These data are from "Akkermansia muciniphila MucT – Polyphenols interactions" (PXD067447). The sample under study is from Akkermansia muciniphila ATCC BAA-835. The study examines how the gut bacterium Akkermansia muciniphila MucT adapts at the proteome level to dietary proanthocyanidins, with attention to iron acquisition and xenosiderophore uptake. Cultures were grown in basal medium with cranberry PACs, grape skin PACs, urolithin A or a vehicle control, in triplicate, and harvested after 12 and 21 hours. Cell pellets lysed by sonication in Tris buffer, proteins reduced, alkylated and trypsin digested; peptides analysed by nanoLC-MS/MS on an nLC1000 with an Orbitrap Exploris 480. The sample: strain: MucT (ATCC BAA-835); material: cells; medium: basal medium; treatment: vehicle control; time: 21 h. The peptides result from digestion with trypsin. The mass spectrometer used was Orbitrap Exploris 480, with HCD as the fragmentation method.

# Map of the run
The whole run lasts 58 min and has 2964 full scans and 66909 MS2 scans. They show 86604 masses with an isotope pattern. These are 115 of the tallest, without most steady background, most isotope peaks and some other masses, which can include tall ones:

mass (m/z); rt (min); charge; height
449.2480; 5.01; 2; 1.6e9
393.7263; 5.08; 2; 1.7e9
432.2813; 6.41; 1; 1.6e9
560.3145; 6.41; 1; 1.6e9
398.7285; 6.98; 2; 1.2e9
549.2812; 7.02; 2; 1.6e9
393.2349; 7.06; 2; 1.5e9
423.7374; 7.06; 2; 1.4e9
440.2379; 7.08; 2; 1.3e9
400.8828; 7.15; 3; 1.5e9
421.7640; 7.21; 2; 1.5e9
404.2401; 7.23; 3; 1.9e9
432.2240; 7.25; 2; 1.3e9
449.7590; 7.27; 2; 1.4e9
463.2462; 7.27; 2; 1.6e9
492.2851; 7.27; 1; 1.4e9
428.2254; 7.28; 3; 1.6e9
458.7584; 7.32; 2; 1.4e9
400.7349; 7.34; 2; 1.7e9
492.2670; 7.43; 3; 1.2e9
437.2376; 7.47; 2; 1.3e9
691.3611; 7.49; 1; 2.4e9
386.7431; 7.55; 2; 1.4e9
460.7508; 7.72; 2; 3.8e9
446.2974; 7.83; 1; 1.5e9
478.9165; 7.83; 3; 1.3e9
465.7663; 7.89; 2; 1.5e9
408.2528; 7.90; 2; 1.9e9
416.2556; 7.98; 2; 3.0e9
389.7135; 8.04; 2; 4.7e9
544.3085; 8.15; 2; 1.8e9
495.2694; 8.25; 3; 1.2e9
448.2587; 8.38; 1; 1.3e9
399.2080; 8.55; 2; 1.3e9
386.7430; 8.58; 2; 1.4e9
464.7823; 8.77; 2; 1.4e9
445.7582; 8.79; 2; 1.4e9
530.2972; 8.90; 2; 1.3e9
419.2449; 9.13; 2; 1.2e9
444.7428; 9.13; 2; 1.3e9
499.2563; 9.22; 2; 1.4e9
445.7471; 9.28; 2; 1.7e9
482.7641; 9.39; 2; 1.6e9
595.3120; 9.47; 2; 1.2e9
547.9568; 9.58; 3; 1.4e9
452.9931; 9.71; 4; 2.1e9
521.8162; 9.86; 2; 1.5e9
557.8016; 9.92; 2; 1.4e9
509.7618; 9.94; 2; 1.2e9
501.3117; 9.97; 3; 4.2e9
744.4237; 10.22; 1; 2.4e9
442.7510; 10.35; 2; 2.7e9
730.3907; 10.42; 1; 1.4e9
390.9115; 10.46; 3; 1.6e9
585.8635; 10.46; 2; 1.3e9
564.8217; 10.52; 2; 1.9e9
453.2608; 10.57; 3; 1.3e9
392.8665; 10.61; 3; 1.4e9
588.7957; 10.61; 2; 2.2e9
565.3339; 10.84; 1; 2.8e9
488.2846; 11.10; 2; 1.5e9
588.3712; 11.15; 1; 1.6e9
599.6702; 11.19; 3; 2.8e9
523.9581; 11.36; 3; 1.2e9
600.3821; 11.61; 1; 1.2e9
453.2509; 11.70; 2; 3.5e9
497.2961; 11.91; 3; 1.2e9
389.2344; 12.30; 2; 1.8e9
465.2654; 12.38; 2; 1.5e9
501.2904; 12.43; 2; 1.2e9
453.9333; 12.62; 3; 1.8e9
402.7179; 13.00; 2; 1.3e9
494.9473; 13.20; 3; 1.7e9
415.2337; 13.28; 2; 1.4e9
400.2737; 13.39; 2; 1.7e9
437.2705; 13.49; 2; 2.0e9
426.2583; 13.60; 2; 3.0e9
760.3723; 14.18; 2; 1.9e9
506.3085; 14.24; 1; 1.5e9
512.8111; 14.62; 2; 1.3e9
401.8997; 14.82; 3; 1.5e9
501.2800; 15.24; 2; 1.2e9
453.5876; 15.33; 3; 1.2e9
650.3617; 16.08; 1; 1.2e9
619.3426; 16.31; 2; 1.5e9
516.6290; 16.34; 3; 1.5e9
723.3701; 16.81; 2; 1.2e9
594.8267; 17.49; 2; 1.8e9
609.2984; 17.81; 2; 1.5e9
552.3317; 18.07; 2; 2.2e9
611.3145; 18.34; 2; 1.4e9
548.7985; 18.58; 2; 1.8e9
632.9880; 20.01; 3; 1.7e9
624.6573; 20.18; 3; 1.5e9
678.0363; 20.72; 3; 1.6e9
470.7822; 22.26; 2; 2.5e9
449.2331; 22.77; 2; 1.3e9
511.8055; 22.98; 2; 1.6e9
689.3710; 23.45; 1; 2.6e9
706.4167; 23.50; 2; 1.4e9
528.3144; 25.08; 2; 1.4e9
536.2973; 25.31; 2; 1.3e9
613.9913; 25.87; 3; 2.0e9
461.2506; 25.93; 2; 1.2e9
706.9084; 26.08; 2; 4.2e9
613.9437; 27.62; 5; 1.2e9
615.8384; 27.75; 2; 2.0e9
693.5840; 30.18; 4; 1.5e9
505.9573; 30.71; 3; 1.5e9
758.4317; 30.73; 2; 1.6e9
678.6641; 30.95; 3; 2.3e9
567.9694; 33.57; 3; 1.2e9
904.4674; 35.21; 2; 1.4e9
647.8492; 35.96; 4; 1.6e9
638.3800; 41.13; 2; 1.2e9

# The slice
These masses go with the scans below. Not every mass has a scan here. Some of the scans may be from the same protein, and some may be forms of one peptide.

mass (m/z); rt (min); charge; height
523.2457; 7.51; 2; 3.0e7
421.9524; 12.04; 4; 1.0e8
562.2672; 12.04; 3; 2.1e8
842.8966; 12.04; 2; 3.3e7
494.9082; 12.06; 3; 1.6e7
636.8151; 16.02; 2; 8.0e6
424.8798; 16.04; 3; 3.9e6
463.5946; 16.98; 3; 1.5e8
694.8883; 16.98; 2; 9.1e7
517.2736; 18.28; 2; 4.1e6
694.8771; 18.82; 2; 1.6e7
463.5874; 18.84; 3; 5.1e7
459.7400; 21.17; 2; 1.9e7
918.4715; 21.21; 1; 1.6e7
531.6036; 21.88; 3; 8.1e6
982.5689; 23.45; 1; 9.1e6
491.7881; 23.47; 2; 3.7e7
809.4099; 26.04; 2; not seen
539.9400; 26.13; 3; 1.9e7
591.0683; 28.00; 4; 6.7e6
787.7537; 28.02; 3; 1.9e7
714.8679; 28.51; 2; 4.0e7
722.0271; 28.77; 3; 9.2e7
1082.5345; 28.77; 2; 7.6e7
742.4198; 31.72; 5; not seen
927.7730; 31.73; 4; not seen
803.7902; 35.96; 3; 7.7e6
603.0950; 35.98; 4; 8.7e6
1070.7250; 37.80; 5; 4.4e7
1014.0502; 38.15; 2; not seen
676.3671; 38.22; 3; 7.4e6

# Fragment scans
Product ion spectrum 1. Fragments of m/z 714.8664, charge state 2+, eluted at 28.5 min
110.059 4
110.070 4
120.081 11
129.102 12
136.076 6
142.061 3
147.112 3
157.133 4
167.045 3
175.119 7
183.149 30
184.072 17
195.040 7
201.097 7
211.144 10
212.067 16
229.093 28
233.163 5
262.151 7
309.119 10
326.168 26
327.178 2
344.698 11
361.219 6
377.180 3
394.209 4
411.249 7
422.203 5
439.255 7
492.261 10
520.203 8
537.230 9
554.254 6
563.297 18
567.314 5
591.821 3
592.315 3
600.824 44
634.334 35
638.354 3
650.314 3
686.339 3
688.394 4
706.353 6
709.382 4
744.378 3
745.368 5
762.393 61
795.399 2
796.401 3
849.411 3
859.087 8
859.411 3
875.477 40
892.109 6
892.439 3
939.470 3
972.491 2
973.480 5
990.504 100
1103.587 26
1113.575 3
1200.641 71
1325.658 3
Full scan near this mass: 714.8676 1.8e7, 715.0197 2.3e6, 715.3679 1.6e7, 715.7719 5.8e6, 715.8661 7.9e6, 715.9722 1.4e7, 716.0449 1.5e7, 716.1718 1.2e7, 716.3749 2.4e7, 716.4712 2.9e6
Identified fragments:
  175.119 y1 +R
  262.151 y2 +S
  361.219 y3 +V
  492.261 y4 +M
  563.297 y5 +A
  634.334 y6 +A
  762.393 y7 +Q
  875.477 y8 +I
  990.504 y9 +D
  1103.587 y10 +I
  1200.641 y11 +P
  600.824 y11(2+)
  229.093 b2 +NN
  554.254 b5 +PID
  795.399 b7 +IQ
  744.378 y7-H2O
  745.368 y7-NH3
  972.491 y9-H2O
  973.480 y9-NH3
  591.821 y11-H2O(2+)
  592.315 y11-NH3(2+)
  212.067 b2-NH3
  309.119 b3-NH3
  422.203 b4-NH3
  537.230 b5-NH3
  650.314 b6-NH3
  849.411 b8-NH3
  201.097 a2
  706.353 parent-NH3(2+)
  183.149 PI-CO internal
  211.144 PI internal
  439.255 PIDI internal
  567.314 PIDIQ internal
  638.354 PIDIQA internal
Peptide call: NNPIDIQAAMVSR (99%)
Protein: Inosine-5'-monophosphate dehydrogenase (guaB, B2UQ38)

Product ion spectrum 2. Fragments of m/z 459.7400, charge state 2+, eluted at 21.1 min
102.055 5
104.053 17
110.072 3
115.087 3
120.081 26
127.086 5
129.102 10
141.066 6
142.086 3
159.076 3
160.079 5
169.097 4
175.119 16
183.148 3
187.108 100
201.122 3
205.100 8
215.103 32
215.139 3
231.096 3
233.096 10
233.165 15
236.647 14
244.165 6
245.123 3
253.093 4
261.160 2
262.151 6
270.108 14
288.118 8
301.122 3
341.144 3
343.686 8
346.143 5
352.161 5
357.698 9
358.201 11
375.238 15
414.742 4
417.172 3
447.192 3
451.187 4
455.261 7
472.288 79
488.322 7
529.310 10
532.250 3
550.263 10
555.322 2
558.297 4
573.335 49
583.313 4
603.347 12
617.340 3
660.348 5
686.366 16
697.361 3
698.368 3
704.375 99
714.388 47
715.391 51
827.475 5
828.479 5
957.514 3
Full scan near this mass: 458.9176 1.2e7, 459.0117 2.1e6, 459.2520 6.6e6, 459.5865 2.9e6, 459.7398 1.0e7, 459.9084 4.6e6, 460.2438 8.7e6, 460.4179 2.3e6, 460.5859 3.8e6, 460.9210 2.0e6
Identified fragments:
  175.119 y1 +R
  262.151 y2 +S
  375.238 y3 +L
  472.288 y4 +P
  236.647 y4(2+)
  573.335 y5 +T
  704.375 y6 +M
  215.103 b2 +DV
  346.143 b3 +M
  447.192 b4 +T
  245.123 y2-NH3
  455.261 y4-NH3
  555.322 y5-H2O
  686.366 y6-H2O
  343.686 y6-H2O(2+)
  187.108 a2
  201.122 LS internal
  205.100 MT-CO internal
  233.096 MT internal
  104.053 Imm-M
Peptide call: DVMTPLSR (99%)
Protein: Inosine-5'-monophosphate dehydrogenase (guaB, B2UQ38)

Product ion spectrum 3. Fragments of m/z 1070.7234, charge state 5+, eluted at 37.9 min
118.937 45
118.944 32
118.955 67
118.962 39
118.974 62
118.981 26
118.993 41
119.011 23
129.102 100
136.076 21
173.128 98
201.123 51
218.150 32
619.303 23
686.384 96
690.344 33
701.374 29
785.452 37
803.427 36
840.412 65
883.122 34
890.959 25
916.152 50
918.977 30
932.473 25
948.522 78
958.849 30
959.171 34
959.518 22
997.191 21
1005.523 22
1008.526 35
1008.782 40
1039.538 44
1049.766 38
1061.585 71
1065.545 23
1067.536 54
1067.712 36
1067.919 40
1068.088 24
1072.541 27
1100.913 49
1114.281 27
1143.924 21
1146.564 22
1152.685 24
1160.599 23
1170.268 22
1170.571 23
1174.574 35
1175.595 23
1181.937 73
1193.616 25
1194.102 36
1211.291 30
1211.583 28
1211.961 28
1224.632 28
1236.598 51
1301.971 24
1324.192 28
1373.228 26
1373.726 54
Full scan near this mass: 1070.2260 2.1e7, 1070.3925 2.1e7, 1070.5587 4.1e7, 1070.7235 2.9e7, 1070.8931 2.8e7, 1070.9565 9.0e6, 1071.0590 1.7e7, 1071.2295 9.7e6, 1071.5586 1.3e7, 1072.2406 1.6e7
Identified fragments: no assignments
Peptide call: no reliable match

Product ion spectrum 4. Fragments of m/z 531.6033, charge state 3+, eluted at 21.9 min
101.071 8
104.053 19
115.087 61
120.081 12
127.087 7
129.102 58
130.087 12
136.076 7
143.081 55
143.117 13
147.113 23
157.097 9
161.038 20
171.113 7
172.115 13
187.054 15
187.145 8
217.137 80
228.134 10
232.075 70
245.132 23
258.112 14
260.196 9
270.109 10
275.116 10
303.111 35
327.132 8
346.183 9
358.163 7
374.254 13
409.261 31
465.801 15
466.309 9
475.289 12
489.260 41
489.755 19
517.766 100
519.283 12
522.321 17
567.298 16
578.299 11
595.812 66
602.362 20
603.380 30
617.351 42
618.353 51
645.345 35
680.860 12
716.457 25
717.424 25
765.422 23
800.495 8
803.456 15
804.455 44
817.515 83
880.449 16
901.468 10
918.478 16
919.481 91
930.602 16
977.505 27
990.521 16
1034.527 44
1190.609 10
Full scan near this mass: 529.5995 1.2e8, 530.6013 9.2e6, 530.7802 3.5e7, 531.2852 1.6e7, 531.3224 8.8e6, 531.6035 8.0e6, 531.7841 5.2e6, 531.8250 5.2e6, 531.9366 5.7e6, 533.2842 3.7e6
Identified fragments:
  147.113 y1 +K
  374.254 y3 +RA
  602.362 y5 +LD
  765.422 y6 +Y
  880.449 y7 +D
  977.505 y8 +P
  489.260 y8(2+)
  1034.527 y9 +G
  517.766 y9(2+)
  567.298 y10(2+) +V
  1190.609 y11 +G
  595.812 y11(2+)
  645.345 y12(2+) +V
  680.860 y13(2+) +A
  161.038 b2 +CG
  232.075 b3 +A
  303.111 b4 +A
  129.102 y1-H2O
  130.087 y1-NH3
  275.116 a4
  228.134 AVG internal
  270.109 GPD internal
  136.076 Imm-Y
Peptide call: CGAAVGVGPDYLDRAK selected as M+1 (99%)
Protein: Inosine-5'-monophosphate dehydrogenase (guaB, B2UQ38)

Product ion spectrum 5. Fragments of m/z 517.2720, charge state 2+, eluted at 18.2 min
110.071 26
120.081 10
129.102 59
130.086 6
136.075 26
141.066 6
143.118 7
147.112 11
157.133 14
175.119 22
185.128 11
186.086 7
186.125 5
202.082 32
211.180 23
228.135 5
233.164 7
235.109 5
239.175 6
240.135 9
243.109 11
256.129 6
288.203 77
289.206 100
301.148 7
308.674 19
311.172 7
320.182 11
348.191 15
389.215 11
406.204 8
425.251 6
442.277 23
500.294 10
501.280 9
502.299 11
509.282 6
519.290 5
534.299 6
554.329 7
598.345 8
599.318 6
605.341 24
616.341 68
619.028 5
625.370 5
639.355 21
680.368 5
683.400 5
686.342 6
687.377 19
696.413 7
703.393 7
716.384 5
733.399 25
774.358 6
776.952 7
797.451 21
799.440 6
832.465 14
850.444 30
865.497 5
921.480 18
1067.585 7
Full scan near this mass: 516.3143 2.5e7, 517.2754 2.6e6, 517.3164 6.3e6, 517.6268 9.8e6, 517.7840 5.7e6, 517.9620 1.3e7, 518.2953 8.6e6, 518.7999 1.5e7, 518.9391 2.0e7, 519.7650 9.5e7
Identified fragments:
  175.119 y1 +R
  288.203 y2 +L
  442.277 y4 +PG
  605.341 y5 +Y
  733.399 y6 +Q
  832.465 y7 +V
  202.082 b2 +SN
  301.148 b3 +V
  425.251 y4-NH3
  136.075 Imm-Y
Peptide call: SNVQYPGLR (90%)
Protein: Glycosyl transferase, WecB/TagA/CpsF family (Amuc_0879, B2UQH7)
Probably mixed in: ANGLKSDLIHINQK, 3+, precursor 517.63. Ions: y1 147.112, b2 186.086, b3 243.109, y3 389.215, y4 502.299, y5 639.355, b7 686.342, y9 1067.585

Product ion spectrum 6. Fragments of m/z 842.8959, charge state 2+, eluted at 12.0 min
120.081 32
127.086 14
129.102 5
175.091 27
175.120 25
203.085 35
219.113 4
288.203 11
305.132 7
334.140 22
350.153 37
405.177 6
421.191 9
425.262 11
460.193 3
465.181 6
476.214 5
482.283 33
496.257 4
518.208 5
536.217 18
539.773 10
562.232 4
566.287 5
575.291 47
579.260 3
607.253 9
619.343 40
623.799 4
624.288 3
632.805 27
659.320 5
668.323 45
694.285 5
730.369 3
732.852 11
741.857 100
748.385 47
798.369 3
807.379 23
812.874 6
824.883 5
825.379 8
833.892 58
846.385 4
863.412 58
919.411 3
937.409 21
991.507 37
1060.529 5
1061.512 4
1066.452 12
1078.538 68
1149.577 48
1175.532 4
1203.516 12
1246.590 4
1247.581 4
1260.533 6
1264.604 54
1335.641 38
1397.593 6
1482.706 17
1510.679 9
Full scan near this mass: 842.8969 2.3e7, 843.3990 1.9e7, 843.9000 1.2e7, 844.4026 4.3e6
Identified fragments:
  175.120 y1 +R
  288.203 y2 +L
  425.262 y3 +H
  482.283 y4 +G
  619.343 y5 +H
  748.385 y6 +E
  863.412 y7 +D
  991.507 y8 +K
  496.257 y8(2+)
  1078.538 y9 +S
  539.773 y9(2+)
  1149.577 y10 +A
  575.291 y10(2+)
  1264.604 y11 +D
  632.805 y11(2+)
  1335.641 y12 +A
  668.323 y12(2+)
  1482.706 y13 +F
  741.857 y13(2+)
  807.379 y14(2+) +M
  203.085 b2 +AM
  350.153 b3 +F
  421.191 b4 +A
  536.217 b5 +D
  607.253 b6 +A
  694.285 b7 +S
  937.409 b9 +KD
  1066.452 b10 +E
  1203.516 b11 +H
  1260.533 b12 +G
  1397.593 b13 +H
  1510.679 b14 +L
  730.369 y6-H2O
  846.385 y7-NH3
  1060.529 y9-H2O
  1061.512 y9-NH3
  566.287 y10-H2O(2+)
  1246.590 y11-H2O
  1247.581 y11-NH3
  623.799 y11-H2O(2+)
  624.288 y11-NH3(2+)
  659.320 y12-H2O(2+)
  732.852 y13-H2O(2+)
  798.369 y14-H2O(2+)
  518.208 b5-H2O
  175.091 a2
  579.260 a6
  833.892 parent-H2O(2+)
  219.113 FA internal
  334.140 FAD internal
  405.177 FADA internal
  465.181 MFAD internal
  120.081 Imm-F
Peptide call: AMFADASKDEHGHLR (99%)
Protein: Inosine-5'-monophosphate dehydrogenase (guaB, B2UQ38)

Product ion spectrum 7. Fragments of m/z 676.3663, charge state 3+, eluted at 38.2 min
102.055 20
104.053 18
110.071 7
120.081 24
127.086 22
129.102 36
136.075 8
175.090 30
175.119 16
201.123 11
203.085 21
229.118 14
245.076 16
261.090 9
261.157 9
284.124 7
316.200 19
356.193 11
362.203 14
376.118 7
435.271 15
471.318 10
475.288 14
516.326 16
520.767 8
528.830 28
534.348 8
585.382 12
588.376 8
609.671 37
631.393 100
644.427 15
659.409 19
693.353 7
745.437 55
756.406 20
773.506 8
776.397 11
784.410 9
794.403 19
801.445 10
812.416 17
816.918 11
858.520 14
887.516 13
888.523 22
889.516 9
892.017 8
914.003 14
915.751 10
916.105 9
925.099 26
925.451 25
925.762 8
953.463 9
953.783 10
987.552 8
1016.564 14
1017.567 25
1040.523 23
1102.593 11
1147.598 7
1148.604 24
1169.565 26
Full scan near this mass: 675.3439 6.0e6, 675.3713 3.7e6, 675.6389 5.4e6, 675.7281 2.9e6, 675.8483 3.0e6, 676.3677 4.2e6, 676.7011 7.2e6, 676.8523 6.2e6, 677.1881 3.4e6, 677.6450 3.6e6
Identified fragments:
  175.119 y1 +R
  435.271 y3 +FL
  631.393 y5 +PV
  316.200 y5(2+)
  745.437 y6 +N
  858.520 y7 +L
  987.552 y8 +E
  1102.593 y9 +D
  914.003 y16(2+)
  609.671 y16(3+)
  812.416 b8
  1040.523 b10 +LD
  520.767 b10(2+)
  1169.565 b11 +E
  516.326 y4-H2O
  693.353 b7-H2O
  794.403 b8-H2O
  102.055 a1
  120.081 Imm-F
Peptide call: EAGPKDLTLDELNPVFLR (99%)
Protein: ATP-dependent dethiobiotin synthetase BioD (bioD, B2UNC5)
Probably mixed in: AMMEDIAILTGGK, 2+, precursor 675.35. Ions: b2 203.085, y3 261.157, y4 362.203, y5 475.288, y7 659.409, y9 887.516, y10 1016.564, y11 1147.598

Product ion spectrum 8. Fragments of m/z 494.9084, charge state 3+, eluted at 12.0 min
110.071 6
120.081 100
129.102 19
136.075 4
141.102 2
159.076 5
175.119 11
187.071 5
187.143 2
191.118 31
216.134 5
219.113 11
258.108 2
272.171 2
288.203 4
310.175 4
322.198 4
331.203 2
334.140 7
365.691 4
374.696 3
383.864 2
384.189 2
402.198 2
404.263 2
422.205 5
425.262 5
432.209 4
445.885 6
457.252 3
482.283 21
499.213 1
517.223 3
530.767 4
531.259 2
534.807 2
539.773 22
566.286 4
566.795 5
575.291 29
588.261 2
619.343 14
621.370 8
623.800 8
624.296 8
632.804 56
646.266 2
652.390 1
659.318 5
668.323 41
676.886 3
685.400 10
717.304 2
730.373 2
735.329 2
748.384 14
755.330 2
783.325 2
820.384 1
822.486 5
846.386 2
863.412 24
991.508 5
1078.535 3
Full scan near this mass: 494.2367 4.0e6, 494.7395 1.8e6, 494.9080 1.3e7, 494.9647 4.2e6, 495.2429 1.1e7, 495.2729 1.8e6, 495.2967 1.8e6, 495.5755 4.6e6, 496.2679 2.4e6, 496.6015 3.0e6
Compared with scan 6, the neutral mass is about 202.07 Da lighter. The two peak together, so the shorter may have broken off the longer in the ion source. Recurring here: scan 6's y6, y7, y8, y9, y9(2+), y10(2+), y11(2+) and y12(2+). Shifted by that mass: that scan's b4 to 219.113 (b2 here), b5 to 334.140 (b3 here), b9 to 735.329 (b7 here).
Identified fragments:
  175.119 y1 +R
  288.203 y2 +L
  425.262 y3 +H
  482.283 y4 +G
  619.343 y5 +H
  310.175 y5(2+)
  748.384 y6 +E
  374.696 y6(2+)
  863.412 y7 +D
  432.209 y7(2+)
  991.508 y8 +K
  1078.535 y9 +S
  539.773 y9(2+)
  575.291 y10(2+) +A
  383.864 y10(3+)
  632.804 y11(2+) +D
  422.205 y11(3+)
  668.323 y12(2+) +A
  445.885 y12(3+)
  219.113 b2 +FA
  334.140 b3 +D
  735.329 b7
  730.373 y6-H2O
  365.691 y6-H2O(2+)
  846.386 y7-NH3
  530.767 y9-H2O(2+)
  531.259 y9-NH3(2+)
  566.286 y10-H2O(2+)
  623.800 y11-H2O(2+)
  624.296 y11-NH3(2+)
  659.318 y12-H2O(2+)
  191.118 a2
  159.076 AS internal
  187.071 AD internal
  216.134 SK internal
  258.108 ADA internal
  402.198 DASK internal
  110.071 Imm-H
  120.081 Imm-F
Peptide call: FADASKDEHGHLR (99%)
Protein: Inosine-5'-monophosphate dehydrogenase (guaB, B2UQ38)

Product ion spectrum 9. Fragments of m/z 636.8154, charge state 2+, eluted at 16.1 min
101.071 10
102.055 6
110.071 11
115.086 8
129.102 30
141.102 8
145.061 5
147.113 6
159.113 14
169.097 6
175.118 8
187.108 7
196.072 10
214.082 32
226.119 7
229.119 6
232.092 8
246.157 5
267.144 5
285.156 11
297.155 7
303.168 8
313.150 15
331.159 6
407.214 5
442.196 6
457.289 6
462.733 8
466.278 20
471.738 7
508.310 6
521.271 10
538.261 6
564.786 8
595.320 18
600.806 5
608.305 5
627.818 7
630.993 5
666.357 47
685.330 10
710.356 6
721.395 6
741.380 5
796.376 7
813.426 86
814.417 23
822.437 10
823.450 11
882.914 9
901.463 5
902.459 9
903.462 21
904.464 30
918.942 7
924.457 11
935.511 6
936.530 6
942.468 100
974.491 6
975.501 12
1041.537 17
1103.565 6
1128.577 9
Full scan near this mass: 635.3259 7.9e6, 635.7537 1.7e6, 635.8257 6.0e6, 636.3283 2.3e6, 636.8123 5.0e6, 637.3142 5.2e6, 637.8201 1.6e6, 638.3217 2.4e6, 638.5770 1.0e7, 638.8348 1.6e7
Identified fragments:
  147.113 y1 +K
  466.278 y3 +YR
  595.320 y4 +E
  666.357 y5 +A
  813.426 y6 +F
  407.214 y6(2+)
  942.468 y7 +E
  471.738 y7(2+)
  1041.537 y8 +V
  521.271 y8(2+)
  1128.577 y9 +S
  564.786 y9(2+)
  608.305 y10(2+) +S
  145.061 b2 +GS
  232.092 b3 +S
  331.159 b4 +V
  129.102 y1-H2O
  924.457 y7-H2O
  462.733 y7-H2O(2+)
  214.082 b3-H2O
  313.150 b4-H2O
  442.196 b5-H2O
  303.168 a4
  159.113 SV-CO internal
  169.097 SV-H2O internal
  187.108 SV internal
  229.119 VE internal
  102.055 Imm-E
Peptide call: GSSVEFAEYRK (99%)
Protein: DUF58 domain-containing protein (Amuc_2120, B2UPQ1)

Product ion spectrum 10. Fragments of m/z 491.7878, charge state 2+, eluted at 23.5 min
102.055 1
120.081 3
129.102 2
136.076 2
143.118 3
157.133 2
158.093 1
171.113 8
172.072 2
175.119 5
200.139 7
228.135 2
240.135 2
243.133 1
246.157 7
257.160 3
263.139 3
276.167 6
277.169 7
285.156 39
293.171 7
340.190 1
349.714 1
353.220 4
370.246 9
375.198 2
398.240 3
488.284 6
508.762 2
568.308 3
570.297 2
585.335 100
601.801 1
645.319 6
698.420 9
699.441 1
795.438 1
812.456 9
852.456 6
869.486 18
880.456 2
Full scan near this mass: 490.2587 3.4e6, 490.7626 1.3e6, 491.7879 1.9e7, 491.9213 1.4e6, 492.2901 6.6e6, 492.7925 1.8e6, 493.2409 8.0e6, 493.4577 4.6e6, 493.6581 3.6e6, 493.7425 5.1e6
Identified fragments:
  175.119 y1 +R
  246.157 y2 +A
  375.198 y3 +E
  488.284 y4 +L
  585.335 y5 +P
  293.171 y5(2+)
  698.420 y6 +L
  349.714 y6(2+)
  812.456 y7 +N
  869.486 y8 +G
  171.113 b2 +LG
  285.156 b3 +N
  398.240 b4 +L
  158.093 y1-NH3
  568.308 y5-NH3
  795.438 y7-NH3
  852.456 y8-NH3
  143.118 a2
  257.160 a3
  370.246 a4
  172.072 GN internal
  200.139 NL-CO internal
  228.135 NL internal
  243.133 LE internal
  102.055 Imm-E
Peptide call: LGNLPLEAR (99%)
Protein: DUF58 domain-containing protein (Amuc_2120, B2UPQ1)

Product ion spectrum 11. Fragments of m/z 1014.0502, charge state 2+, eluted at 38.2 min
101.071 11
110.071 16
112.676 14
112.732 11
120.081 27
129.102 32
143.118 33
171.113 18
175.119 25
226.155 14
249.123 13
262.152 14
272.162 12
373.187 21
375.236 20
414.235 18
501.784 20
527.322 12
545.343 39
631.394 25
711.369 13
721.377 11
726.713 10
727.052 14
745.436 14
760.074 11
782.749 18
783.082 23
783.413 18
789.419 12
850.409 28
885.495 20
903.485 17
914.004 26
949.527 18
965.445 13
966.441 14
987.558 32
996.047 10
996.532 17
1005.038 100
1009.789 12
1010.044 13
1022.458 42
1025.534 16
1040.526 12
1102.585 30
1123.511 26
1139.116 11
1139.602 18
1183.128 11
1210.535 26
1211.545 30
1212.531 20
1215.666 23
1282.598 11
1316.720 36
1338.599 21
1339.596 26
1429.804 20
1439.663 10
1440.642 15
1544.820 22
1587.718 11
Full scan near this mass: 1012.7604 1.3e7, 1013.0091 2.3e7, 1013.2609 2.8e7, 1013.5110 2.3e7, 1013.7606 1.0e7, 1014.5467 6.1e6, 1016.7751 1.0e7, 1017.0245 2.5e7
The same neutral mass as scan 7, in a different charge state and at about the same time. Recurring here: that scan's b10, y1, y5, y6, y8, y9 and y16(2+).
Identified fragments:
  175.119 y1 +R
  631.394 y5
  745.436 y6 +N
  987.558 y8 +EL
  1102.585 y9 +D
  1215.666 y10 +L
  1316.720 y11 +T
  1429.804 y12 +L
  1544.820 y13 +D
  885.495 y15(2+) +PK
  914.004 y16(2+) +G
  949.527 y17(2+) +A
  711.369 b7
  1040.526 b10 +TLD
  1005.038 parent-H2O(2+)
  120.081 Imm-F
Peptide call: EAGPKDLTLDELNPVFLR (99%)
Protein: ATP-dependent dethiobiotin synthetase BioD (bioD, B2UNC5)
Probably mixed in: AVTAALAKIAEAEHEKGNPFQVSVFTGASTGDSCDGILSR, 4+, precursor 1012.76. Ions: b2 171.113, y2 262.152, b3 272.162, y3 375.236, b5 414.235, b6 527.322, y5 545.343, y8 850.409, y10 1022.458, y11 1123.511, y12 1210.535, y14 1338.599

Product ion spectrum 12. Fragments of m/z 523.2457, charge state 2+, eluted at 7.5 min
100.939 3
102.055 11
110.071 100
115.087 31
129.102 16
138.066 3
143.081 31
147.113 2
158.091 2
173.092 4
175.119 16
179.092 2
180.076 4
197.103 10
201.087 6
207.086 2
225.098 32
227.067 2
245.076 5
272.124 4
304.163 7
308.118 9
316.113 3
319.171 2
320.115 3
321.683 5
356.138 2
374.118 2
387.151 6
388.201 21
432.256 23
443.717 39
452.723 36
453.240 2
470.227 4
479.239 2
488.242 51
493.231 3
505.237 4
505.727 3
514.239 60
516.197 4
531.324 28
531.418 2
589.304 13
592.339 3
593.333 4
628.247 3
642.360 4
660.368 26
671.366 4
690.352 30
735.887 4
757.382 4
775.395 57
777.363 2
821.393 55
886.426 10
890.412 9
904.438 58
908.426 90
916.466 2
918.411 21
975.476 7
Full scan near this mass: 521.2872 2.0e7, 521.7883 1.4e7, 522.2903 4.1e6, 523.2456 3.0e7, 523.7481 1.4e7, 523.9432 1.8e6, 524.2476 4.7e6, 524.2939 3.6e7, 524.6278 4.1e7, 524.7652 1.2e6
Identified fragments:
  175.119 y1 +R
  319.171 y3 +SG
  589.304 y6 +GNV
  690.352 y7 +T
  821.393 y8 +M
  908.426 y9 +S
  225.098 b2 +HS
  356.138 b3 +M
  628.247 b6 +TGN
  158.091 y1-NH3
  890.412 y9-H2O
  207.086 b2-H2O
  197.103 a2
  514.239 parent-H2O(2+)
  110.071 Imm-H
Peptide call: HSMTGNVSGR (99%)
Protein: DUF58 domain-containing protein (Amuc_2120, B2UPQ1)
Probably mixed in: AAEDEVKER, 2+, precursor 523.76. Ions: b2 143.081, b3 272.124, y2 304.163, b4 387.151, y3 432.256, y4 531.324, y5 660.368, y6 775.395, y7 904.438, y8 975.476

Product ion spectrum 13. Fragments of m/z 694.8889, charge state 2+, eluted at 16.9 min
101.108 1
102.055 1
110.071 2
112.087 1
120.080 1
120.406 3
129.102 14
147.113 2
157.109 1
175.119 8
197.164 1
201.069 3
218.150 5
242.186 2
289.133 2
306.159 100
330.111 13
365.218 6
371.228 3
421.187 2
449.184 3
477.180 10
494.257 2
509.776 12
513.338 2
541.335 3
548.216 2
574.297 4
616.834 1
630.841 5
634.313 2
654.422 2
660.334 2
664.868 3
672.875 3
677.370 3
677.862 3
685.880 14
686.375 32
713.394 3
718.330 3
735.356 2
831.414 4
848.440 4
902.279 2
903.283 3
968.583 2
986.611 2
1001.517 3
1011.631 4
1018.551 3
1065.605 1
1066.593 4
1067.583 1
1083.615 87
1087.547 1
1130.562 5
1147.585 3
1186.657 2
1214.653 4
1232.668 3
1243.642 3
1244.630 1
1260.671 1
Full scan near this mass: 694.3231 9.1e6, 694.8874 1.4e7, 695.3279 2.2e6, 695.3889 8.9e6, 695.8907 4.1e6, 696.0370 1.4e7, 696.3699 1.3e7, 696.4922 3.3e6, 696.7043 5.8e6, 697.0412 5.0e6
Identified fragments:
  175.119 y1 +R
  306.159 y2 +M
  421.187 y3 +D
  634.313 y5 +GR
  735.356 y6 +T
  848.440 y7 +I
  1018.551 y9 +GI
  509.776 y9(2+)
  1147.585 y10 +E
  574.297 y10(2+)
  1260.671 y11 +L
  630.841 y11(2+)
  242.186 b2 +KL
  371.228 b3 +E
  541.335 b5 +GI
  654.422 b6 +I
  968.583 b9 +TGR
  1083.615 b10 +D
  1214.653 b11 +M
  157.109 y1-H2O
  289.133 y2-NH3
  718.330 y6-NH3
  831.414 y7-NH3
  1001.517 y9-NH3
  1130.562 y10-NH3
  1243.642 y11-NH3
  1065.605 b10-H2O
  1066.593 b10-NH3
  101.108 a1
  513.338 a5
  1186.657 a11
  685.880 parent-H2O(2+)
  686.375 parent-NH3(2+)
  102.055 Imm-E
  112.087 Imm-R-NH3
Peptide call: KLEGIITGRDMR (99%)
Protein: Inosine-5'-monophosphate dehydrogenase (guaB, B2UQ38)

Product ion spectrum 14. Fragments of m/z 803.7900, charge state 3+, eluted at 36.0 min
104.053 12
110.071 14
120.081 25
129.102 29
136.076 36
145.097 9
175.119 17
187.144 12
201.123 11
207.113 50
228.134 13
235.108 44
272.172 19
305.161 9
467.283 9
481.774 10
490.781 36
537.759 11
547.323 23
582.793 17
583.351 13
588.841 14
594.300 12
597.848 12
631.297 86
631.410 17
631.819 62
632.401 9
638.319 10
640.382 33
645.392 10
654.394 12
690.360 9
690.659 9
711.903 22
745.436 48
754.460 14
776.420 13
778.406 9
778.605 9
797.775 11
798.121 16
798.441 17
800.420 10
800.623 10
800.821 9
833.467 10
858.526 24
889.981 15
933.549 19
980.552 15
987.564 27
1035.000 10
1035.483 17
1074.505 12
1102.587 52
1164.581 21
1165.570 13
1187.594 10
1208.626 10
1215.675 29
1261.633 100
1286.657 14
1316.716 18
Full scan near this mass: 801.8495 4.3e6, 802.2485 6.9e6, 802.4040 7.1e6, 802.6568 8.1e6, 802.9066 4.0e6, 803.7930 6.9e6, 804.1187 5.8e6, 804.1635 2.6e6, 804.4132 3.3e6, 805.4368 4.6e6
Against scan 11, the neutral mass is about 382.26 Da heavier. Shared peaks include scan 11's y1, y6, y8, y9, y10 and y11.
Identified fragments:
  175.119 y1 +R
  745.436 y6
  858.526 y7 +L
  987.564 y8 +E
  1102.587 y9 +D
  1215.675 y10 +L
  1316.716 y11 +T
  583.351 b5
  640.382 b6 +G
  980.552 b9 +PKD
  490.781 b9(2+)
  547.323 b10(2+) +L
  597.848 b11(2+) +T
  654.394 b12(2+) +L
  711.903 b13(2+) +D
  776.420 b14(2+) +E
  889.981 b16(2+) +LN
  481.774 b9-H2O(2+)
  588.841 b11-H2O(2+)
  645.392 b12-H2O(2+)
  797.775 parent-H2O(3+)
  798.121 parent-NH3(3+)
  120.081 Imm-F
Peptide call: LLREAGPKDLTLDELNPVFLR (99%)
Protein: ATP-dependent dethiobiotin synthetase BioD (bioD, B2UNC5)

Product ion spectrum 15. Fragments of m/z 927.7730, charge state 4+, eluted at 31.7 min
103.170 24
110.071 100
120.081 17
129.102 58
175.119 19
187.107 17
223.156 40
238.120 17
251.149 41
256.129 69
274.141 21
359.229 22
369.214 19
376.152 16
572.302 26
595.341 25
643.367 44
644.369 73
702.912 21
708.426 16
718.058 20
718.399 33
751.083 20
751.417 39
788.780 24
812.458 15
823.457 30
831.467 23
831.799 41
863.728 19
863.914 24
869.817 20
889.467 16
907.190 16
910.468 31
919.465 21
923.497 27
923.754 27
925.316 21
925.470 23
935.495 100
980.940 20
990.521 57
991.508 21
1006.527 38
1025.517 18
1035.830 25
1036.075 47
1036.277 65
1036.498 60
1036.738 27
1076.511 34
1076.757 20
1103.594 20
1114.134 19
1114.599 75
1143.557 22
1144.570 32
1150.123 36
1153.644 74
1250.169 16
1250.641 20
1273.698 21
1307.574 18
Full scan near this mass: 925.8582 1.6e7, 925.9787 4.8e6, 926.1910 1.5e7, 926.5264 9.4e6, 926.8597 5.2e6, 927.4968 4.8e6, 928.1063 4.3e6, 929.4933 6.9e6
Identified fragments:
  175.119 y1 +R
  889.467 y7
  990.521 y8 +T
  1103.594 y9 +I
  1273.698 y11 +GL
  251.149 b2 +HI
  702.912 b11(2+)
  718.058 b18(3+)
  751.083 b19(3+) +V
  788.780 b20(3+) +L
  812.458 b21(3+) +A
  831.467 b22(3+) +G
  223.156 a2
  923.497 parent-NH3(4+)
  110.071 Imm-H
  718.399 b18(3+) M+1
  751.417 b19(3+) M+1
  831.799 b22(3+) M+1
  923.754 parent-NH3(4+) M+1
Peptide call: HILYTHRIEKLPLVDEHGVLAGLITETDIQKR (90%)
Protein: Inosine-5'-monophosphate dehydrogenase (guaB, B2UQ38)

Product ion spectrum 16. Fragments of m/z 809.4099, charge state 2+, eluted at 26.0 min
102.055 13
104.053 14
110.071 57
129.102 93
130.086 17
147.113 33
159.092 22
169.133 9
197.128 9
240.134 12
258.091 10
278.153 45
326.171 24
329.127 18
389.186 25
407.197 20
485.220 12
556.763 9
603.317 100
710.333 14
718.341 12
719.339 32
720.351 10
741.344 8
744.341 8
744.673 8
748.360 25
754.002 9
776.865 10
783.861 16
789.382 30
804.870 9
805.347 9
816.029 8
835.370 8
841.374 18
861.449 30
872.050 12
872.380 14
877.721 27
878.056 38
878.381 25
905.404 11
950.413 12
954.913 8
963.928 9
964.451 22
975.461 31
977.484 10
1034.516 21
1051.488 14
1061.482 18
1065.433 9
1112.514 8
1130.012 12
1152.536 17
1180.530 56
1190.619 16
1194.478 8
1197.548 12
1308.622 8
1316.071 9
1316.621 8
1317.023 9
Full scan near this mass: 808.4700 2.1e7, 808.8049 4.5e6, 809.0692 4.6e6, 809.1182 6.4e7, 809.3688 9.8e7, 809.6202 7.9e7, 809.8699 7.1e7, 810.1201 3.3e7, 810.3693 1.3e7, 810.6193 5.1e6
Identified fragments:
  147.113 y1 +K
  1034.516 y9
  1190.619 y11 +GV
  258.091 b3 +[Delta:H(2)C(2)]-CGA
  329.127 b4 +A
  485.220 b6 +VG
  129.102 y1-H2O
  130.086 y1-NH3
  720.351 b9-H2O
  835.370 b10-H2O
Peptide call: [Delta:H(2)C(2)]-CGAAVGVGPDYLDRAK (35%) or none of these (65%)
Protein: Inosine-5'-monophosphate dehydrogenase (guaB, B2UQ38), if the peptide is right

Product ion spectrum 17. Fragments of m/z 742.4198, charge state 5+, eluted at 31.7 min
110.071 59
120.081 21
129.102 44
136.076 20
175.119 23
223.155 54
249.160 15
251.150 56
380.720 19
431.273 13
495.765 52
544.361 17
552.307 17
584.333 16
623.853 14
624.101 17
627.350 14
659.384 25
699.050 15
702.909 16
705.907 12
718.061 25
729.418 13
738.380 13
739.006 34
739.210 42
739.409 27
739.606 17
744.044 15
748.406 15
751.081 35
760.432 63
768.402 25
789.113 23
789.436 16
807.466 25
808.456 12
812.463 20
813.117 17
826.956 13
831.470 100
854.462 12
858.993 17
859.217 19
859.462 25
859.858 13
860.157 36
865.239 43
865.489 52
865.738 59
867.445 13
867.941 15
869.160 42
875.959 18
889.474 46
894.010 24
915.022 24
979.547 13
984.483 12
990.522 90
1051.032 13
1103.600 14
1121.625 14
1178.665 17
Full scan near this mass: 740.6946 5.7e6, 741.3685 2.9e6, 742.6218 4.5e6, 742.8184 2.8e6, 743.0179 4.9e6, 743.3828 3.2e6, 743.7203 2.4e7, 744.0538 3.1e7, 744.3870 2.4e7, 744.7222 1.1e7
The same neutral mass as scan 15, at another charge and at about the same time. Recurring here: scan 15's b18(3+), b19(3+), b21(3+), b22(3+), y1, y7, y8 and y9.
Identified fragments:
  175.119 y1 +R
  431.273 y3 +QK
  544.361 y4 +I
  659.384 y5 +D
  760.432 y6 +T
  380.720 y6(2+)
  889.474 y7 +E
  990.522 y8 +T
  495.765 y8(2+)
  1103.600 y9 +I
  552.307 y9(2+)
  729.418 y13(2+)
  807.466 y15(2+) +GV
  584.333 y16(3+) +H
  627.350 y17(3+) +E
  251.150 b2 +HI
  702.909 b11(2+)
  915.022 b15(2+)
  979.547 b16(2+) +E
  699.050 b17(3+) +H
  718.061 b18(3+) +G
  751.081 b19(3+) +V
  812.463 b21(3+) +LA
  831.470 b22(3+) +G
  869.160 b23(3+) +L
  1178.665 b31(3+)
  223.155 a2
  739.006 parent-NH3(5+)
  110.071 Imm-H
  136.076 Imm-Y
  739.210 parent-NH3(5+) M+1
  739.409 parent-NH3(5+) M+2
  739.606 parent-NH3(5+) M+3
Peptide call: HILYTHRIEKLPLVDEHGVLAGLITETDIQKR (98%)
Protein: Inosine-5'-monophosphate dehydrogenase (guaB, B2UQ38)

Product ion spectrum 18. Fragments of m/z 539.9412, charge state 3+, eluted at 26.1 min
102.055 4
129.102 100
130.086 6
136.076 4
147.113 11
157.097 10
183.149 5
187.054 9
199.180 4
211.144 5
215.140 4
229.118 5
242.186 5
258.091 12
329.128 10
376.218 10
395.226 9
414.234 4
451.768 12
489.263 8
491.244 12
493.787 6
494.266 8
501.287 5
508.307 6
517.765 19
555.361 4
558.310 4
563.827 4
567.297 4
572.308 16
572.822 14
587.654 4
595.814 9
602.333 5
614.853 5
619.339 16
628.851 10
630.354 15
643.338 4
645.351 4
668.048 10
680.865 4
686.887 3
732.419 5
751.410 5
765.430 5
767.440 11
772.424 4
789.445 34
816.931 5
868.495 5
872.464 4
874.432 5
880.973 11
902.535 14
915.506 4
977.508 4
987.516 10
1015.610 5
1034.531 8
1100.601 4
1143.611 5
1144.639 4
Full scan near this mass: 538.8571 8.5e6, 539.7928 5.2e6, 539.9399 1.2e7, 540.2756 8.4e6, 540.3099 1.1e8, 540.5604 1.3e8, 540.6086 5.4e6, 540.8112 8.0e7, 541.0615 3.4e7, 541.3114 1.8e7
Identified fragments:
  147.113 y1 +K
  765.430 y6
  977.508 y8 +PD
  489.263 y8(2+)
  1034.531 y9 +G
  517.765 y9(2+)
  567.297 y10(2+) +V
  595.814 y11(2+) +G
  645.351 y12(2+) +V
  680.865 y13(2+) +A
  187.054 b2 +[Delta:H(2)C(2)]-CG
  258.091 b3 +A
  329.128 b4 +A
  129.102 y1-H2O
  130.086 y1-NH3
  136.076 Imm-Y
Peptide call: [Delta:H(2)C(2)]-CGAAVGVGPDYLDRAK (85%) or none of these (15%)
Protein: Inosine-5'-monophosphate dehydrogenase (guaB, B2UQ38)

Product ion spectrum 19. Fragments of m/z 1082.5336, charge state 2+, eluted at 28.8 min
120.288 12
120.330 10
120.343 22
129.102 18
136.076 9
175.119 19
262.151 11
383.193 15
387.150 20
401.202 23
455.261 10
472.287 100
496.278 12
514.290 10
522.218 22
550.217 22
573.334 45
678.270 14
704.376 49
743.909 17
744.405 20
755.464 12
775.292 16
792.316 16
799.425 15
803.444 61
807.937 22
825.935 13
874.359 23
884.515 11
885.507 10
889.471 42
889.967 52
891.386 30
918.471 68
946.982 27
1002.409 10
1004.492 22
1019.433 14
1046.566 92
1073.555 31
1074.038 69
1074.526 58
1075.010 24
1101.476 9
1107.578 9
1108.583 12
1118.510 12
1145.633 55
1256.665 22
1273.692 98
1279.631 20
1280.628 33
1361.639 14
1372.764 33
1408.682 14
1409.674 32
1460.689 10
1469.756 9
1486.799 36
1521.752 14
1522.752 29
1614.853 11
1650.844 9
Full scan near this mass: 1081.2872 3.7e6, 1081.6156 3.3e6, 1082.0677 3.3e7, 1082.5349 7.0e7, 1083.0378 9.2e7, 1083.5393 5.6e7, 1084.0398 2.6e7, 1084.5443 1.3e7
Compared with scan 2, the neutral mass is about 1245.59 Da heavier. Shared peaks include that scan's y1, y2, y4, y5 and y6. Moved by the same mass: scan 2's b2 to 1460.689 (b13 here).
Identified fragments:
  175.119 y1 +R
  262.151 y2 +S
  472.287 y4 +PL
  573.334 y5 +T
  704.376 y6 +M
  803.444 y7 +V
  918.471 y8 +D
  1046.566 y9 +K
  1145.633 y10 +V
  1273.692 y11 +Q
  1372.764 y12 +V
  1486.799 y13 +N
  743.909 y13(2+)
  1614.853 y14 +Q
  807.937 y14(2+)
  889.471 y15(2+) +Y
  946.982 y16(2+) +D
  1004.492 y17(2+) +D
  387.150 b4
  550.217 b5 +Y
  678.270 b6 +Q
  792.316 b7 +N
  891.386 b8 +V
  1019.433 b9 +Q
  1118.510 b10 +V
  1361.639 b12 +KD
  1460.689 b13 +V
  455.261 y4-NH3
  1256.665 y11-NH3
  799.425 y14-NH3(2+)
  775.292 b7-NH3
  874.359 b8-NH3
  1002.409 b9-NH3
  1101.476 b10-NH3
  129.102 a2
  522.218 a5
  136.076 Imm-Y
  744.405 y13(2+) M+1
  889.967 y15(2+) M+1
Peptide call: GVDDYQNVQVKDVMTPLSR (90%)
Protein: Inosine-5'-monophosphate dehydrogenase (guaB, B2UQ38)
Probably mixed in: AIDTLKLEGDEATGAQIVYR, 2+, precursor 1082.06. Ions: b4 401.202, b5 514.290, b7 755.464, y10 1107.578, y12 1279.631, y14 1521.752

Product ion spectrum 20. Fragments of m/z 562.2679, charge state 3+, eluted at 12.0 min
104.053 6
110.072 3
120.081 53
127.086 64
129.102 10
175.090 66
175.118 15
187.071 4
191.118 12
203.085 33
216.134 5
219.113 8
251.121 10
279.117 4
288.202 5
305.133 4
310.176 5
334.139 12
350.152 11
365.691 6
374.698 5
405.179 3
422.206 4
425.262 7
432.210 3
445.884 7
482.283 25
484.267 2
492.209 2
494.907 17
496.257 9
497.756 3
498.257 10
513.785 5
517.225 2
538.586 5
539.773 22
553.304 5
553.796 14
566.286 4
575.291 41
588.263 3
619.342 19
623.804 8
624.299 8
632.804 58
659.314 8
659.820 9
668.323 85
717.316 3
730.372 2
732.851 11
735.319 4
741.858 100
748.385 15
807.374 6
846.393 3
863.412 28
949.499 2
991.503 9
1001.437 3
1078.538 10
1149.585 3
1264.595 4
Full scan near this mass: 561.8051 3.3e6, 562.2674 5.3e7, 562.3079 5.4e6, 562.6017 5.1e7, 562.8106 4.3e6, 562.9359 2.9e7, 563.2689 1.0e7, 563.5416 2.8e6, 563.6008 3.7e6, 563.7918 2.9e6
Same neutral mass as scan 6, at another charge and at about the same time. The peaks in common include that scan's y9(2+), y10, y10(2+), y11, y11(2+), y12(2+), y13(2+) and y14(2+).
Identified fragments:
  175.118 y1 +R
  288.202 y2 +L
  425.262 y3 +H
  482.283 y4 +G
  619.342 y5 +H
  310.176 y5(2+)
  748.385 y6 +E
  374.698 y6(2+)
  863.412 y7 +D
  432.210 y7(2+)
  991.503 y8 +K
  496.257 y8(2+)
  1078.538 y9 +S
  539.773 y9(2+)
  1149.585 y10 +A
  575.291 y10(2+)
  1264.595 y11 +D
  632.804 y11(2+)
  668.323 y12(2+) +A
  445.884 y12(3+)
  741.858 y13(2+) +F
  494.907 y13(3+)
  807.374 y14(2+) +M
  538.586 y14(3+)
  203.085 b2 +AM
  350.152 b3 +F
  730.372 y6-H2O
  365.691 y6-H2O(2+)
  846.393 y7-NH3
  566.286 y10-H2O(2+)
  623.804 y11-H2O(2+)
  659.314 y12-H2O(2+)
  732.851 y13-H2O(2+)
  175.090 a2
  187.071 AD internal
  191.118 FA-CO internal
  216.134 SK internal
  219.113 FA internal
  251.121 MF-CO internal
  279.117 MF internal
  334.139 FAD internal
  405.179 FADA internal
  104.053 Imm-M
  110.072 Imm-H
  120.081 Imm-F
  659.820 y12-H2O(2+) M+1
Peptide call: AMFADASKDEHGHLR (99%)
Protein: Inosine-5'-monophosphate dehydrogenase (guaB, B2UQ38)

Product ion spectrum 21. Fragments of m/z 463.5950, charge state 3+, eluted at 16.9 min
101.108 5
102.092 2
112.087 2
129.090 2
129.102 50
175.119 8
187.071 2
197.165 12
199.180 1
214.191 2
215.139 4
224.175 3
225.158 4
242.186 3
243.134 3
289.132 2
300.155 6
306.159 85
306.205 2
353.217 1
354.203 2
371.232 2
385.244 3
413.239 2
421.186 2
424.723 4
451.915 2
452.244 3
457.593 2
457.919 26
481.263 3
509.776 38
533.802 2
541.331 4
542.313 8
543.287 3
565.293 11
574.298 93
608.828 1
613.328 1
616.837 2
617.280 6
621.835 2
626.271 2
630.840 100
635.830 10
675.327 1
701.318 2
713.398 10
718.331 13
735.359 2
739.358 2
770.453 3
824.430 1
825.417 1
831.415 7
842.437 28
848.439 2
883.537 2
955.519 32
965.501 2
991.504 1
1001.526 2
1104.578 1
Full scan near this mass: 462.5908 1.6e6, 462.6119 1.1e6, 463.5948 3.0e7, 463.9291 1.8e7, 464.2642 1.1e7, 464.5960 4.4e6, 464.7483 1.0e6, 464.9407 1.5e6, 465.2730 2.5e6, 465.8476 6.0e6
Same neutral mass as scan 13, in a different charge state and at about the same time. Shared peaks include that scan's y1, y2, y3, y6, y7, y9(2+), y10(2+) and y11(2+).
Identified fragments:
  175.119 y1 +R
  306.159 y2 +M
  421.186 y3 +D
  735.359 y6 +TGR
  848.439 y7 +I
  424.723 y7(2+)
  481.263 y8(2+) +I
  509.776 y9(2+) +G
  574.298 y10(2+) +E
  630.840 y11(2+) +L
  242.186 b2 +KL
  371.232 b3 +E
  541.331 b5 +GI
  542.313 b10(2+)
  289.132 y2-NH3
  617.280 y5-NH3
  718.331 y6-NH3
  831.415 y7-NH3
  1001.526 y9-NH3
  565.293 y10-H2O(2+)
  621.835 y11-H2O(2+)
  224.175 b2-H2O
  225.158 b2-NH3
  353.217 b3-H2O
  354.203 b3-NH3
  533.802 b10-NH3(2+)
  101.108 a1
  214.191 a2
  457.593 parent-H2O(3+)
  457.919 parent-NH3(3+)
  187.071 EG internal
  215.139 IT internal
  243.134 LE internal
  300.155 LEG internal
  385.244 GIIT internal
  413.239 LEGI internal
  112.087 Imm-R-NH3
Peptide call: KLEGIITGRDMR (99%)
Protein: Inosine-5'-monophosphate dehydrogenase (guaB, B2UQ38)

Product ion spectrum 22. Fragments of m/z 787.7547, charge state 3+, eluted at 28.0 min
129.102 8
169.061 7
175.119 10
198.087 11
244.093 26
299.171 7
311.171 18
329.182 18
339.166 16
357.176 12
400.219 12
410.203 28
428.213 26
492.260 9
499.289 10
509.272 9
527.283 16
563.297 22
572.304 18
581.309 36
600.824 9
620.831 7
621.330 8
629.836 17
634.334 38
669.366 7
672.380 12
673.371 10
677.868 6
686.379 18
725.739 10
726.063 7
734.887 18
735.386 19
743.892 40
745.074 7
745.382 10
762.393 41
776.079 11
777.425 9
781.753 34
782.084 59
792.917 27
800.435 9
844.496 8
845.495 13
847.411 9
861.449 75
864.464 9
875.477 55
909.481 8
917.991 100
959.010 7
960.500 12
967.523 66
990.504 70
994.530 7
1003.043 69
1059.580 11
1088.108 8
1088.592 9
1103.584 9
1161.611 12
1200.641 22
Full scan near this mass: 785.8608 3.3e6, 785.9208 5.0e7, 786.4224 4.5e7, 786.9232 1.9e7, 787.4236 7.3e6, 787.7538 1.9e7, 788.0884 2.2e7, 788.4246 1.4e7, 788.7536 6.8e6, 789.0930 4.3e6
Compared with scan 1, the neutral mass is about 932.52 Da heavier. Shared peaks include that scan's y5, y6, y7, y8, y9, y10, y11 and y11(2+). Shifted by that mass: scan 1's b2 to 1161.611 (b11 here).
Identified fragments:
  175.119 y1 +R
  492.260 y4 +MVS
  563.297 y5 +A
  634.334 y6 +A
  762.393 y7 +Q
  875.477 y8 +I
  990.504 y9 +D
  1103.584 y10 +I
  1200.641 y11 +P
  600.824 y11(2+)
  792.917 y14(2+) +RNN
  861.449 y15(2+) +H
  917.991 y16(2+) +I
  967.523 y17(2+) +V
  1003.043 y18(2+) +A
  1059.580 y19(2+) +L
  244.093 b3 +EGG
  357.176 b4 +L
  428.213 b5 +A
  527.283 b6 +V
  777.425 b8 +IH
  1161.611 b11 +RNN
  581.309 b11(2+)
  629.836 b12(2+) +P
  686.379 b13(2+) +I
  743.892 b14(2+) +D
  800.435 b15(2+) +I
  864.464 b16(2+) +Q
  909.481 y16-NH3(2+)
  959.010 y17-NH3(2+)
  994.530 y18-NH3(2+)
  169.061 b2-H2O
  339.166 b4-H2O
  410.203 b5-H2O
  509.272 b6-H2O
  572.304 b11-H2O(2+)
  620.831 b12-H2O(2+)
  677.868 b13-NH3(2+)
  734.887 b14-H2O(2+)
  329.182 a4
  400.219 a5
  499.289 a6
  781.753 parent-H2O(3+)
  782.084 parent-NH3(3+)
  299.171 GGLA internal
  621.330 b12-H2O(2+) M+1
  735.386 b14-H2O(2+) M+1
Peptide call: EGGLAVIHRNNPIDIQAAMVSR (99%)
Protein: Inosine-5'-monophosphate dehydrogenase (guaB, B2UQ38)

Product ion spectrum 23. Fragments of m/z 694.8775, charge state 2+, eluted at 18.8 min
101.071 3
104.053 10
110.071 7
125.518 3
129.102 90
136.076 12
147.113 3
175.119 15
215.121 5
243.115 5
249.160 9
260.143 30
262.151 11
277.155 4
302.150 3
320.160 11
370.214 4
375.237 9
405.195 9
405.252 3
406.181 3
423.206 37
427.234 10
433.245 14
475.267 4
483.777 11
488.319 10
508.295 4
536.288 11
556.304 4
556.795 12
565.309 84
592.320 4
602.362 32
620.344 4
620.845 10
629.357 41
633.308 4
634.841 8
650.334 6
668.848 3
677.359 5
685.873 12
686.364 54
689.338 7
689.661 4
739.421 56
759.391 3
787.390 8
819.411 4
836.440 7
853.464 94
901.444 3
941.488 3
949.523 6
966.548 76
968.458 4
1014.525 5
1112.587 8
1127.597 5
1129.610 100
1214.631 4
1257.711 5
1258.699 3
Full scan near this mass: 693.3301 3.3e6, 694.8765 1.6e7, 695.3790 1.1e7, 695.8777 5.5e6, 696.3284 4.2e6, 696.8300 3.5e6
Identified fragments:
  175.119 y1 +R
  262.151 y2 +S
  375.237 y3 +L
  488.319 y4 +L
  602.362 y5 +N
  739.421 y6 +H
  370.214 y6(2+)
  853.464 y7 +N
  427.234 y7(2+)
  966.548 y8 +L
  483.777 y8(2+)
  1129.610 y9 +Y
  565.309 y9(2+)
  1257.711 y10 +K
  629.357 y10(2+)
  260.143 b2 +MK
  423.206 b3 +Y
  536.288 b4 +L
  650.334 b5 +N
  787.390 b6 +H
  1014.525 b8 +NL
  1127.597 b9 +L
  1214.631 b10 +S
  836.440 y7-NH3
  949.523 y8-NH3
  475.267 y8-NH3(2+)
  1112.587 y9-NH3
  556.304 y9-H2O(2+)
  556.795 y9-NH3(2+)
  620.845 y10-NH3(2+)
  243.115 b2-NH3
  405.195 b3-H2O
  406.181 b3-NH3
  633.308 b5-NH3
  508.295 a4
  685.873 parent-H2O(2+)
  686.364 parent-NH3(2+)
  249.160 YL-CO internal
  277.155 YL internal
  405.252 KYL internal
  104.053 Imm-M
  110.071 Imm-H
  136.076 Imm-Y
Peptide call: MKYLNHNLLSR (99%)
Protein: DUF58 domain-containing protein (Amuc_2120, B2UPQ1)

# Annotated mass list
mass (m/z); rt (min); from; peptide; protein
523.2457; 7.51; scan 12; HSMTGNVSGR; DUF58 domain-containing protein (B2UPQ1)
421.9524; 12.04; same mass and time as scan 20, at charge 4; AMFADASKDEHGHLR; guaB
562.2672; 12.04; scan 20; AMFADASKDEHGHLR; guaB
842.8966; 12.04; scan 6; AMFADASKDEHGHLR; guaB
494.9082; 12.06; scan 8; FADASKDEHGHLR; guaB
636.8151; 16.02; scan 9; GSSVEFAEYRK; DUF58 domain-containing protein (B2UPQ1)
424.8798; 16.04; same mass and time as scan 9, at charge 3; GSSVEFAEYRK; DUF58 domain-containing protein (B2UPQ1)
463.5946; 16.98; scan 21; KLEGIITGRDMR; guaB
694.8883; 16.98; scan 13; KLEGIITGRDMR; guaB
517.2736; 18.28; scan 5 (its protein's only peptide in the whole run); SNVQYPGLR; Glycosyl transferase, WecB/TagA/CpsF family (B2UQH7) (rests on one peptide)
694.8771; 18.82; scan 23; MKYLNHNLLSR; DUF58 domain-containing protein (B2UPQ1)
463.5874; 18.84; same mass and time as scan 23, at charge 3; MKYLNHNLLSR; DUF58 domain-containing protein (B2UPQ1)
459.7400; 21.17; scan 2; DVMTPLSR; guaB
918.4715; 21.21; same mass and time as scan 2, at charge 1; DVMTPLSR; guaB
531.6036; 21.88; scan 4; CGAAVGVGPDYLDRAK selected as M+1; guaB
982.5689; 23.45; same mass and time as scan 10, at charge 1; LGNLPLEAR; DUF58 domain-containing protein (B2UPQ1)
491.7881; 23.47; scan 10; LGNLPLEAR; DUF58 domain-containing protein (B2UPQ1)
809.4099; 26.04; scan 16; [Delta:H(2)C(2)]-CGAAVGVGPDYLDRAK (only a guess); guaB, if the peptide is right
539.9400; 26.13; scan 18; [Delta:H(2)C(2)]-CGAAVGVGPDYLDRAK; guaB
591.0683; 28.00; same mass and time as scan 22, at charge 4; EGGLAVIHRNNPIDIQAAMVSR; guaB
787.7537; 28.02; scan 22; EGGLAVIHRNNPIDIQAAMVSR; guaB
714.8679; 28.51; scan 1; NNPIDIQAAMVSR; guaB
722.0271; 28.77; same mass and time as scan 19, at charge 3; GVDDYQNVQVKDVMTPLSR; guaB
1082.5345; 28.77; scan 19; GVDDYQNVQVKDVMTPLSR; guaB
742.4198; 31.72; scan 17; HILYTHRIEKLPLVDEHGVLAGLITETDIQKR; guaB
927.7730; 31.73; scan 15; HILYTHRIEKLPLVDEHGVLAGLITETDIQKR; guaB
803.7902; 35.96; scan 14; LLREAGPKDLTLDELNPVFLR; bioD
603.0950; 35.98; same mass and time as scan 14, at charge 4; LLREAGPKDLTLDELNPVFLR; bioD
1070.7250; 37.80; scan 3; unassigned; -
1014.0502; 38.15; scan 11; EAGPKDLTLDELNPVFLR; bioD
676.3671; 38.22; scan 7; EAGPKDLTLDELNPVFLR; bioD

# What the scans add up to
- Scans 1, 2, 4, 6, 8, 13, 15, 17, 18, 19, 20, 21 and 22: 9 peptides of Inosine-5'-monophosphate dehydrogenase (guaB, B2UQ38). These scans cover residues 63-84, 128-158 and 173-235 of its 483 residues. Scan 16 may belong here too.
- Scans 7, 11 and 14: 2 peptides of ATP-dependent dethiobiotin synthetase BioD (bioD, B2UNC5). These scans cover residues 49-69 of its 213 residues.
- Scans 9, 10, 12 and 23: 4 peptides of DUF58 domain-containing protein (Amuc_2120, B2UPQ1). These scans cover residues 1-30 and 37-47 of its 300 residues.